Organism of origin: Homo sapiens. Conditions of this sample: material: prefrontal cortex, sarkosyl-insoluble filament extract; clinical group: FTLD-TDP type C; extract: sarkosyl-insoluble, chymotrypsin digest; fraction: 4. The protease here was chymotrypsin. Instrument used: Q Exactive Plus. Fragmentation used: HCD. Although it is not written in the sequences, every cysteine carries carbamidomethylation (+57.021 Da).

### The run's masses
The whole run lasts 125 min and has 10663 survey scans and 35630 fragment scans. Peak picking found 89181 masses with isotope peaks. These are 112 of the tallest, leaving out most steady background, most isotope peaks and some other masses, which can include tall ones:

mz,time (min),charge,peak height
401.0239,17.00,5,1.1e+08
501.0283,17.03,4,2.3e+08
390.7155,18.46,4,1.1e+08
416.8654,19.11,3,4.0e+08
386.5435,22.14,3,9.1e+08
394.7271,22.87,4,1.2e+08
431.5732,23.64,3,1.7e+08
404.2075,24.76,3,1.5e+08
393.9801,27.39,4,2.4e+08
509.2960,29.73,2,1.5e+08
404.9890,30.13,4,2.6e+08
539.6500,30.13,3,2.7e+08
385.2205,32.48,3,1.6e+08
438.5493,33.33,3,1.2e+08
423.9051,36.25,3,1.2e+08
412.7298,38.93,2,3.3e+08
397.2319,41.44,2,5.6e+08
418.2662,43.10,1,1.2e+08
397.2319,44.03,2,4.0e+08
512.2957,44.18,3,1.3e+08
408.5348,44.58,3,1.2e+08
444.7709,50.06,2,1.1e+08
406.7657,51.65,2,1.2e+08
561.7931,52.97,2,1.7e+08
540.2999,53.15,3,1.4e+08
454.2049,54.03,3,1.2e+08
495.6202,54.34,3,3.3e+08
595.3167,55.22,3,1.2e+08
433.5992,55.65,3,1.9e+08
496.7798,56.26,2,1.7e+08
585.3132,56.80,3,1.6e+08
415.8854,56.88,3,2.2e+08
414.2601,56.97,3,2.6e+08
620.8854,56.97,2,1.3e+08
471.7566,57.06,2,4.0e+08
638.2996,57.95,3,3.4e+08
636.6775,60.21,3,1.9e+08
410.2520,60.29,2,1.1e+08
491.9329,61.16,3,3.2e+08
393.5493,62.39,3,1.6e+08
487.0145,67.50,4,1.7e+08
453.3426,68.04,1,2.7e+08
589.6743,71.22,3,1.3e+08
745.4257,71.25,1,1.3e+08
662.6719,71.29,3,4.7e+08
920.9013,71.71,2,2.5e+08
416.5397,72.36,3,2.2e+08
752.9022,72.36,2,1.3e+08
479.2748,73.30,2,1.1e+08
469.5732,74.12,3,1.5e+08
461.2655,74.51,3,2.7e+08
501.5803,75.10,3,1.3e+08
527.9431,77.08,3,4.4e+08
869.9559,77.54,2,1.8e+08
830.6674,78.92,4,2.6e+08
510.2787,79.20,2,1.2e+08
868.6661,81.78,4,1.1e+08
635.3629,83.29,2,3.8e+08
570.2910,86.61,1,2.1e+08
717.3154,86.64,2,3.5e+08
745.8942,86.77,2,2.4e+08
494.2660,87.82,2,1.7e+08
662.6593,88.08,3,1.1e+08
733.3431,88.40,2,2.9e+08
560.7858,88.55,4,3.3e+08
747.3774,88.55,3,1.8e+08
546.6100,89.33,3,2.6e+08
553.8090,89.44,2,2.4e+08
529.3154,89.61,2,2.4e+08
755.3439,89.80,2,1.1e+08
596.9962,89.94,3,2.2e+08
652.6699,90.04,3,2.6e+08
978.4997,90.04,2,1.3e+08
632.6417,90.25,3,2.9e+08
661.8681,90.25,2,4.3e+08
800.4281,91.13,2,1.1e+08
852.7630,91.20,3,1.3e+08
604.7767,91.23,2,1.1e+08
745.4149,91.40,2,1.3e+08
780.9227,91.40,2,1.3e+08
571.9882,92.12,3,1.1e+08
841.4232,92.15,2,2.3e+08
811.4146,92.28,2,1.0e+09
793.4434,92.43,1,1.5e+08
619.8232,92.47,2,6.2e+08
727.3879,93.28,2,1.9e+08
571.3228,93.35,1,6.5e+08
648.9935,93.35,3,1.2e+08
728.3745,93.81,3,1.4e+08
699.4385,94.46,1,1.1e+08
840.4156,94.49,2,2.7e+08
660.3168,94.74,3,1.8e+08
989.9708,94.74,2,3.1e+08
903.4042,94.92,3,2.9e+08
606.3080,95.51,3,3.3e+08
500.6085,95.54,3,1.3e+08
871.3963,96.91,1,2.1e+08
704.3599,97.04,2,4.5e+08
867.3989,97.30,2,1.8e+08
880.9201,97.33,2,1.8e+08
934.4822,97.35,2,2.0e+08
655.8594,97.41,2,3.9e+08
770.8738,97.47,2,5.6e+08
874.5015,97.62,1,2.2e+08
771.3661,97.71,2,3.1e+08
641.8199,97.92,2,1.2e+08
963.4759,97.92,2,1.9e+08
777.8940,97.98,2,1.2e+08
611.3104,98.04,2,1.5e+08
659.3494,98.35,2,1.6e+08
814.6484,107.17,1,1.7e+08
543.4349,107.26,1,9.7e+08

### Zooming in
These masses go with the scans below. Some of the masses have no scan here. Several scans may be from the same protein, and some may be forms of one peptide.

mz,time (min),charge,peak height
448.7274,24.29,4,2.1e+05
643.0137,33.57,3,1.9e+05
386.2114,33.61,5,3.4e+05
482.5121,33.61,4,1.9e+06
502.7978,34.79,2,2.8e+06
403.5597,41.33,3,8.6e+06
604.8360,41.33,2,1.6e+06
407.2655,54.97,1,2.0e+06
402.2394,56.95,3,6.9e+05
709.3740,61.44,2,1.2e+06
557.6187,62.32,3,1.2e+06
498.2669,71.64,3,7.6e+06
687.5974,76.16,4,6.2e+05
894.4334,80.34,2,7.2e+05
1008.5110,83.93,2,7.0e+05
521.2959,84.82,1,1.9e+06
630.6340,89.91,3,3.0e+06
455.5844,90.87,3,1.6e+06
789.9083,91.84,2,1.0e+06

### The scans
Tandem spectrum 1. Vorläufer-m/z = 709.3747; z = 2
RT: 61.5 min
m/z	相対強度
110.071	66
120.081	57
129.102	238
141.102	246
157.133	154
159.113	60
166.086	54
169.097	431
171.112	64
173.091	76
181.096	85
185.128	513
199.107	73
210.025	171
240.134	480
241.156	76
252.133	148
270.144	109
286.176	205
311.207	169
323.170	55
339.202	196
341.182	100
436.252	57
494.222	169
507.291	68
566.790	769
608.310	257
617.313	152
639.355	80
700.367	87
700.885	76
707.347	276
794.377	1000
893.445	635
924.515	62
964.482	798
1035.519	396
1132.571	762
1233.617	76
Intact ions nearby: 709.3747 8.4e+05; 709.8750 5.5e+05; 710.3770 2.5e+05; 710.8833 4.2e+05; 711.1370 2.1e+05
Call: LATPAAVSGRPGSSF (0.99)
Source protein: Disks large-associated protein 3 (DLGAP3, O95886)
Fragment ions:
ion	m/z
y1	166.09
y5	494.22
y7	707.35
y8	794.38
y9	893.45
y10	964.48
y11	1035.52
y12	1132.57
y12^2	566.79
y13	1233.62
y13^2	617.31
b2	185.13
b3	286.18
b10	924.52
y13-H2O^2	608.31
b5-H2O	436.25
b6-H2O	507.29
a2	157.13
precursor-H2O^2	700.37
PA-CO internal	141.10
PA internal	169.10
AV internal	171.11
AT internal	173.09
TP-H2O internal	181.10
TP internal	199.11
PAA internal	240.13
ATP-H2O internal	252.13
ATP internal	270.14
PAAV internal	339.20
ATPA internal	341.18
F immonium	120.08

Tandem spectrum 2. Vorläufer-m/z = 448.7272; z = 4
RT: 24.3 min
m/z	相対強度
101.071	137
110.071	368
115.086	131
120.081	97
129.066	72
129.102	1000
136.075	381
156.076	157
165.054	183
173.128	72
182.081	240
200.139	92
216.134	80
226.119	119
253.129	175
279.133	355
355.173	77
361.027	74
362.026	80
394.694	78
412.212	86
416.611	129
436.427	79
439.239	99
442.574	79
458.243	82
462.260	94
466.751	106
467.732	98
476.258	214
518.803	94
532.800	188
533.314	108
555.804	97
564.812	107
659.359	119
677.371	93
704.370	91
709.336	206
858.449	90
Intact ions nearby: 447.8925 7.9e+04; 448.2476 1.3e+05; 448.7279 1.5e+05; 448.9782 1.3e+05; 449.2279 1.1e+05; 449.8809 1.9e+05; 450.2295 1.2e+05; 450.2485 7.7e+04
Call: QRHASEPQPGPRAPTY (0.90)
Source protein: Disks large-associated protein 3 (DLGAP3, O95886)
Fragment ions:
ion	m/z
y1	182.08
y6	704.37
y8	858.45
b6	709.34
b6^2	355.17
b8^2	467.73
b7-H2O^2	394.69
a1	101.07
H immonium	110.07
Y immonium	136.08

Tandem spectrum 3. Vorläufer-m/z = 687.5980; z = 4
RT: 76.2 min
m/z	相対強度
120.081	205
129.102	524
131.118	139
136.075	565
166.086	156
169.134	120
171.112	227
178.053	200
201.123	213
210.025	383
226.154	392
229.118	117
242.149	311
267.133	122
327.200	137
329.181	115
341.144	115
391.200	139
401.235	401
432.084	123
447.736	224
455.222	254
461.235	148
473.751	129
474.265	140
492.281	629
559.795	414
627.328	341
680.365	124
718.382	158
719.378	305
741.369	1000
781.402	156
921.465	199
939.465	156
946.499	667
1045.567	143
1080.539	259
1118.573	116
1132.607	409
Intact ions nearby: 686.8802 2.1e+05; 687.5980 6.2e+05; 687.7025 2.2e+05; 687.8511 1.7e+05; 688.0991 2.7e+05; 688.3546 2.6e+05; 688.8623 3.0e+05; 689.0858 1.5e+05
Call: RLMPENPTYAETAVEVPNKDPKTF (0.90)
Source protein: E3 ubiquitin-protein ligase listerin (LTN1, O94822)
Fragment ions:
ion	m/z
y1	166.09
y2	267.13
y4	492.28
y8	946.50
y8^2	473.75
y9	1045.57
b3	401.24
b5	627.33
b6	741.37
b8	939.47
y6-NH3	718.38
b8-H2O	921.47
b8-H2O^2	461.24
AV internal	171.11
VE-CO internal	201.12
PK internal	226.15
VE internal	229.12
PKT internal	327.20
PEN internal	341.14
PNKD internal	455.22
F immonium	120.08
Y immonium	136.08

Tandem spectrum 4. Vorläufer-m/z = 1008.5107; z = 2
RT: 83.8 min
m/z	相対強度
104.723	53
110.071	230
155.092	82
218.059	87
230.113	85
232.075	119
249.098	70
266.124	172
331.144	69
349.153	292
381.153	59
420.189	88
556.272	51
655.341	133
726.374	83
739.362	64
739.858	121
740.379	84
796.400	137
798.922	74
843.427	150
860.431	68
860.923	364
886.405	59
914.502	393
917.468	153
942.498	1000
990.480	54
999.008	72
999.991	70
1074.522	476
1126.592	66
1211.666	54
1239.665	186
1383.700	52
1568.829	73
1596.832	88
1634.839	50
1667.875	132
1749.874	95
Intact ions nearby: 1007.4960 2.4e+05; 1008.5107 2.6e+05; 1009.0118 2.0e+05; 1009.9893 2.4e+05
Call: TQISREQVPSLGSNVACGL (0.90)
Source protein: 2-hydroxyacyl-CoA lyase 2 (ILVBL, A1L0T0)
Fragment ions:
ion	m/z
y3	349.15
y4	420.19
y11	1074.52
b2	230.11
b7	843.43
b8	942.50
b10	1126.59
b11	1239.67
b15	1596.83
b15^2	798.92
b16	1667.88
y3-H2O	331.14
b14-H2O^2	740.38
a8	914.50
a11	1211.67
a15	1568.83
precursor-NH3^2	999.99
CG internal	218.06
AC internal	232.08
PSLGSN internal	556.27

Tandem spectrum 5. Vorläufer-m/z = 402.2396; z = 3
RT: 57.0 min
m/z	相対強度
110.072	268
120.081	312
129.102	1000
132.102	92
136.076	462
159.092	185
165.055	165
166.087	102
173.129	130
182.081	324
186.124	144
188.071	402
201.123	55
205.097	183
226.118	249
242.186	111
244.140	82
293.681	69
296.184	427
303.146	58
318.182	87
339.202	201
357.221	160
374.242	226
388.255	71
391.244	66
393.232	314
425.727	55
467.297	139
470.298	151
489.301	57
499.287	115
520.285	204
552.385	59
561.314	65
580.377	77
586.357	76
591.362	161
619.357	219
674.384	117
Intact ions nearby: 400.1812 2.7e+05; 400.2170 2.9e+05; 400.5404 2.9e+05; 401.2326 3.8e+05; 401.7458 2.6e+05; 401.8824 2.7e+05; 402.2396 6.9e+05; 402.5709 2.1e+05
Call: SLRYVPTAGKL (0.99)
Source protein: Synaptotagmin-1 (SYT1, P21579) (or a close relative)
Fragment ions:
ion	m/z
y1	132.10
y4	388.26
y5	489.30
y6	586.36
y6^2	293.68
b2	201.12
b3	357.22
b4	520.29
b5	619.36
y2-H2O	242.19
a2	173.13
a5	591.36
Y immonium	136.08

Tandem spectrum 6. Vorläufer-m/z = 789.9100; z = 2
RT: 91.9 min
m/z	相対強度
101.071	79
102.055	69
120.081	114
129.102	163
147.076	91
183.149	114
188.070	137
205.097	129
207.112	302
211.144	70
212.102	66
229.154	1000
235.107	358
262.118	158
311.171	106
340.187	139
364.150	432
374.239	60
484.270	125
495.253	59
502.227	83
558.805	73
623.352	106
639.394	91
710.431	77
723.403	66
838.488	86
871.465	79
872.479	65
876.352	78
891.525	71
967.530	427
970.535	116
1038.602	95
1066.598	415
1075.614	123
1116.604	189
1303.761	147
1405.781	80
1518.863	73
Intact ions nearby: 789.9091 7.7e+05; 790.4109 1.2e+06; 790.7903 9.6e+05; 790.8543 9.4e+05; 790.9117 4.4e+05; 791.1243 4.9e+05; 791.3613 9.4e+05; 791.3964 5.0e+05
Call: SFEVPFEQIQKVQ (0.99)
Source protein: Synaptotagmin-1 (SYT1, P21579)
Fragment ions:
ion	m/z
y1	147.08
y3	374.24
y7	872.48
y9	1116.60
y9^2	558.81
b2	235.11
b3	364.15
a2	207.11
PFEQ internal	502.23
Q immonium	101.07
E immonium	102.06
F immonium	120.08

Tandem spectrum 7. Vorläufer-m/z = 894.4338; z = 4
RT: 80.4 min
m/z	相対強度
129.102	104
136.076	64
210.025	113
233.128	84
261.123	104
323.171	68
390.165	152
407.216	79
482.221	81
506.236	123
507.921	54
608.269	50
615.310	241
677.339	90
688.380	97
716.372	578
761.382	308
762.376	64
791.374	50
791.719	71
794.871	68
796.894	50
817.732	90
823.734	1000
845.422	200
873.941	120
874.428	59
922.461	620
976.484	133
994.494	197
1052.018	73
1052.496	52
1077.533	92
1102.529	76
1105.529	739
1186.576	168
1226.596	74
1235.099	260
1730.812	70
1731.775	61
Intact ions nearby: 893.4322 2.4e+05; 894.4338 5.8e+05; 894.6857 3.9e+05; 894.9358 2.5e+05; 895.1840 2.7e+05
Call: REGYPLPYEPPATDGSPGPAPAPTPGPGAGRRDSW with an M+1 precursor (0.90)
Source protein: Disks large-associated protein 3 (DLGAP3, O95886)
Fragment ions:
ion	m/z
y13^2	677.34
y15^2	761.38
y15^3	507.92
y16^2	796.89
y17^2	845.42
y18^2	873.94
y19^2	922.46
y19^3	615.31
y21^2	994.49
y22^2	1052.02
y23^2	1102.53
y25^2	1186.58
y25^3	791.37
y26^2	1235.10
y26^3	823.73
b4	506.24
b6	716.37
b7^2	407.22
b8	976.48
b9	1105.53
b16	1730.81
y26-NH3^2	1226.60
a6	688.38
a9	1077.53
YP-CO internal	233.13
YP internal	261.12
PGPA internal	323.17
PYE internal	390.17
PPATD internal	482.22
Y immonium	136.08

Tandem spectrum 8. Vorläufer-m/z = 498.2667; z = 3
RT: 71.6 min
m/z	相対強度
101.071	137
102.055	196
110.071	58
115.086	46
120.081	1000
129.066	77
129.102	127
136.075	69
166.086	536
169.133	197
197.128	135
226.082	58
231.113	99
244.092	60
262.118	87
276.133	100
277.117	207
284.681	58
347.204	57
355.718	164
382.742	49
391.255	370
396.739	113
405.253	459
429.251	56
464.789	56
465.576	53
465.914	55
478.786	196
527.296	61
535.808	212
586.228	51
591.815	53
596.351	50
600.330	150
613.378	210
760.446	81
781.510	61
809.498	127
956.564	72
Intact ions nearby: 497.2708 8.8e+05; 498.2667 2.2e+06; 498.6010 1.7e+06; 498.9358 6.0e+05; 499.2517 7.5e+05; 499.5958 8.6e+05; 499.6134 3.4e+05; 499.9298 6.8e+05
Call: RKTLNPVFNEQF (0.99)
Source protein: Synaptotagmin-1 (SYT1, P21579)
Fragment ions:
ion	m/z
y1	166.09
b5	613.38
b6^2	355.72
b7	809.50
b7^2	405.25
b8	956.56
b8^2	478.79
b9^2	535.81
b10^2	600.33
y2-H2O	276.13
y2-NH3	277.12
b5-NH3	596.35
b6-NH3^2	347.20
b7-NH3^2	396.74
b9-NH3^2	527.30
b10-NH3^2	591.82
PV-CO internal	169.13
PV internal	197.13
NE-H2O internal	226.08
NE internal	244.09
FN internal	262.12
Q immonium	101.07
E immonium	102.06
F immonium	120.08

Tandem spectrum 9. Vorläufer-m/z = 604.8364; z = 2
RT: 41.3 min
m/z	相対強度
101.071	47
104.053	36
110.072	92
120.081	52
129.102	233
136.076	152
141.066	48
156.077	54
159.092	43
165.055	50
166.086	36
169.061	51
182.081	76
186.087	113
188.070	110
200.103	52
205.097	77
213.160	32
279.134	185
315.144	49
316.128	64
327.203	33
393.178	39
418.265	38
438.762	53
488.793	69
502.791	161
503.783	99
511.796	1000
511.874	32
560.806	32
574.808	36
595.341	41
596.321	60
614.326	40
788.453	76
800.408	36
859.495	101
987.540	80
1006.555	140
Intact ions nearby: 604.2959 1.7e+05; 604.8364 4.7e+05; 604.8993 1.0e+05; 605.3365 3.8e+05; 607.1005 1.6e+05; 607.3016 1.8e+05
Call: ANPRRPIAQW (0.90)
Source protein: Synaptotagmin-1 (SYT1, P21579) (or a close relative)
Fragment ions:
ion	m/z
y1	205.10
y5	614.33
b2	186.09
b5	595.34
b8^2	438.76
b9^2	502.79
y2-H2O	315.14
y2-NH3	316.13
y8-NH3	1006.56
y8-NH3^2	503.78
y9-NH3^2	560.81
b2-NH3	169.06
b7-NH3	788.45
b8-NH3	859.50
b9-NH3	987.54
precursor-NH3^2	596.32
Q immonium	101.07
W immonium	159.09

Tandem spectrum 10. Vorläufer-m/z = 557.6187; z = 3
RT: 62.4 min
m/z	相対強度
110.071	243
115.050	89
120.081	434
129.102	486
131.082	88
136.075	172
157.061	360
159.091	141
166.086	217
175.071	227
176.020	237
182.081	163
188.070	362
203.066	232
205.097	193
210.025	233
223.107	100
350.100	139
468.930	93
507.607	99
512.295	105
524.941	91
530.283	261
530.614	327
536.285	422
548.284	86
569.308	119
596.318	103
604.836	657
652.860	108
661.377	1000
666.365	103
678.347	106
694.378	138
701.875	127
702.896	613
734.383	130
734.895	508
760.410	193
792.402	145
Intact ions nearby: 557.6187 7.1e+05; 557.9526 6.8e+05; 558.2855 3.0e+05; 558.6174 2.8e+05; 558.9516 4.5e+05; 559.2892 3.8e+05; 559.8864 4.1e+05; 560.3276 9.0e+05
Call: SDM(+15.99)LANPRRPIAQW (0.99)
Source protein: Synaptotagmin-1 (SYT1, P21579) (or a close relative)
Fragment ions:
ion	m/z
y1	205.10
y8^2	512.30
y10^2	604.84
y11^2	661.38
y12^2	734.90
y13^2	792.40
b2	203.07
b3	350.10
y10-NH3^2	596.32
y11-NH3^2	652.86
y12-CH4SO^2	702.90
y13-CH4SO^2	760.41
a2	175.07
precursor-CH4SO^3	536.29
W immonium	159.09

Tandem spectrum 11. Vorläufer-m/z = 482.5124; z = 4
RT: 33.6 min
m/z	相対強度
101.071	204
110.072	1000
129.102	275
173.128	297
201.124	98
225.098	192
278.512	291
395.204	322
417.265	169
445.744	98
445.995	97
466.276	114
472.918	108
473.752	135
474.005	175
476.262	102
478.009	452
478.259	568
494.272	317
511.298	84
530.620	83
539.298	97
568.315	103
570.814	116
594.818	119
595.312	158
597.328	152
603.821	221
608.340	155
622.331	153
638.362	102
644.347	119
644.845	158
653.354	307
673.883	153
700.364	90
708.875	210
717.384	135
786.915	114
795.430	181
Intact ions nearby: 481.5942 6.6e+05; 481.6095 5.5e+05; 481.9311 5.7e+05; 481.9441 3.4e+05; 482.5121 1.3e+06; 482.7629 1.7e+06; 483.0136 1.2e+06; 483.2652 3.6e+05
Call: HSIGVQVEEDKRRARF (0.99)
Source protein: Disks large-associated protein 3 (DLGAP3, O95886)
Fragment ions:
ion	m/z
y6^2	417.27
y6^3	278.51
y8^2	539.30
y9^2	603.82
y10^2	653.35
y11^2	717.38
y13^2	795.43
y13^3	530.62
y14^3	568.32
y15^3	597.33
b2	225.10
b4	395.20
b5	494.27
b6	622.33
y9-H2O^2	594.82
y9-NH3^2	595.31
y10-H2O^2	644.35
y10-NH3^2	644.85
y11-NH3^2	708.88
y13-NH3^2	786.92
b5-H2O	476.26
a5	466.28
precursor-H2O^4	478.01
precursor-NH3^4	478.26
SI-CO internal	173.13
SI internal	201.12
Q immonium	101.07
H immonium	110.07

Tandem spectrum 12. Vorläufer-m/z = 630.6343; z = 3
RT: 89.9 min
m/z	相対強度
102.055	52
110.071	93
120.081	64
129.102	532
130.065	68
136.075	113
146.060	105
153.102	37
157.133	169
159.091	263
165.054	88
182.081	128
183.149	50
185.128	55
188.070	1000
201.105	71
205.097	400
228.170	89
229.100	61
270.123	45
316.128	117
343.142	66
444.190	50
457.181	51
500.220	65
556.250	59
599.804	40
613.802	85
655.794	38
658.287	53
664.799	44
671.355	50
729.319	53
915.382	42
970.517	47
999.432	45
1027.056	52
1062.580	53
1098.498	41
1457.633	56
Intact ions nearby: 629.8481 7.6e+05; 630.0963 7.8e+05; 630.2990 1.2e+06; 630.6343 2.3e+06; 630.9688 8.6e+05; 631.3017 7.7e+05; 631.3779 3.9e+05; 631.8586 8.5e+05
Call: KVPMNTVDFGHVTEEW with an M+1 precursor (0.90)
Source protein: Synaptotagmin-1 (SYT1, P21579)
Fragment ions:
ion	m/z
y1	205.10
b2	228.17
b6	671.36
b11^2	613.80
y2-H2O	316.13
PMN internal	343.14
PMNT internal	444.19
DFGH internal	457.18
PMNTVD internal	658.29
E immonium	102.06
H immonium	110.07
F immonium	120.08
W immonium	159.09

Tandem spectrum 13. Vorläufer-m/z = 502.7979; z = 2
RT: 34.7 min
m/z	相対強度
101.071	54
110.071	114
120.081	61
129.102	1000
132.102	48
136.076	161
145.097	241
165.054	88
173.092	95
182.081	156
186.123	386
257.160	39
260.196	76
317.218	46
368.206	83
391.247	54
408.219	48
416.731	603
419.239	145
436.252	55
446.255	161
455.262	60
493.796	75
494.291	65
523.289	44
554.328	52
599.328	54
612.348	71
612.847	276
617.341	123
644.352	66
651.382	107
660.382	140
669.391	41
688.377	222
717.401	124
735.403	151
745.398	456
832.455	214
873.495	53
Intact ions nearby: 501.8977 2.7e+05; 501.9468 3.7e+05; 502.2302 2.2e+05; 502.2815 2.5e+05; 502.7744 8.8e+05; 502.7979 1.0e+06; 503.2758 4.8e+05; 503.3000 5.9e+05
Call: RYVPTAGKL (0.99)
Source protein: Synaptotagmin-1 (SYT1, P21579) (or a close relative)
Fragment ions:
ion	m/z
y1	132.10
y2	260.20
y3	317.22
b3	419.24
b5	617.34
b6	688.38
b7	745.40
b8	873.50
b5-H2O	599.33
a3	391.25
a6	660.38
a7	717.40
precursor-H2O^2	493.80
AGK internal	257.16
PTAGK internal	455.26
Y immonium	136.08

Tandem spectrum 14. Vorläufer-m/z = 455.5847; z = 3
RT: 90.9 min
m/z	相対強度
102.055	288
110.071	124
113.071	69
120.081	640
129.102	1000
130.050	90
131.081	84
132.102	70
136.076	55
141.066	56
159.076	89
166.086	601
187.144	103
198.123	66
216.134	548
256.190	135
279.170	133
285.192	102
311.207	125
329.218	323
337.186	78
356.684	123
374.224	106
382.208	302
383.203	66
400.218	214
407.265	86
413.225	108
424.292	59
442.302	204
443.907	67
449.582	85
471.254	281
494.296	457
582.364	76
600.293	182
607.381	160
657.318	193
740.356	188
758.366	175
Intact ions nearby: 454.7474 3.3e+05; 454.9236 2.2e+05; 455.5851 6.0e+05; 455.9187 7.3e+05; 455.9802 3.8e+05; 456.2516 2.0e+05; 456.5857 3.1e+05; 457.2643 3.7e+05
Call: EENSKLGSKLIF (0.80)
Source protein: Zinc finger protein 891 (ZNF891, A8MT65), if the peptide is right
Fragment ions:
ion	m/z
y1	166.09
y2	279.17
y5	607.38
b7	758.37
b7-H2O	740.36
a1	102.06
precursor-H2O^3	449.58
SKL-H2O internal	311.21
SKL internal	329.22
SKLI internal	442.30
F immonium	120.08

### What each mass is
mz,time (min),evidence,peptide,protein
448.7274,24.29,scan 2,QRHASEPQPGPRAPTY,DLGAP3
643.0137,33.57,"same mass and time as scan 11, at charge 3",HSIGVQVEEDKRRARF,DLGAP3
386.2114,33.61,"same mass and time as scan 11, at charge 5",HSIGVQVEEDKRRARF,DLGAP3
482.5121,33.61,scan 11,HSIGVQVEEDKRRARF,DLGAP3
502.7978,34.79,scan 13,RYVPTAGKL,SYT1 (or a close relative)
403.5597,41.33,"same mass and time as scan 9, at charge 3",ANPRRPIAQW,SYT1 (or a close relative)
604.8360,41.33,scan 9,ANPRRPIAQW,SYT1 (or a close relative)
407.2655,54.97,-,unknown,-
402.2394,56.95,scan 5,SLRYVPTAGKL,SYT1 (or a close relative)
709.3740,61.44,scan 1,LATPAAVSGRPGSSF,DLGAP3
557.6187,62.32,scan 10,SDM(+15.99)LANPRRPIAQW,SYT1 (or a close relative)
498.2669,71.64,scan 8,RKTLNPVFNEQF,SYT1
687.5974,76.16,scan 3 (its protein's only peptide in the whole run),RLMPENPTYAETAVEVPNKDPKTF,LTN1 (rests on one peptide)
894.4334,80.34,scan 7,REGYPLPYEPPATDGSPGPAPAPTPGPGAGRRDSW with an M+1 precursor,DLGAP3
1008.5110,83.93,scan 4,TQISREQVPSLGSNVACGL,ILVBL
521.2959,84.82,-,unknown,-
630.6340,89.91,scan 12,KVPMNTVDFGHVTEEW with an M+1 precursor,SYT1
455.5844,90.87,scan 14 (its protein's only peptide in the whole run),EENSKLGSKLIF (uncertain),"ZNF891, if the peptide is right (rests on one peptide)"
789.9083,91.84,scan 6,SFEVPFEQIQKVQ,SYT1

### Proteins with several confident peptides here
- Scans 1, 2, 7 and 11: 4 peptides of Disks large-associated protein 3 (DLGAP3, O95886). These scans cover residues 521-535, 656-671, 710-725 and 740-774 of its 979 residues.
- Scans 5, 6, 8, 9, 10, 12 and 13: 7 peptides of Synaptotagmin-1 (SYT1, P21579). These scans cover residues 200-211, 245-260, 280-290, 345-357 and 392-405 of its 422 residues. 4 of the peptides could also come from a close relative.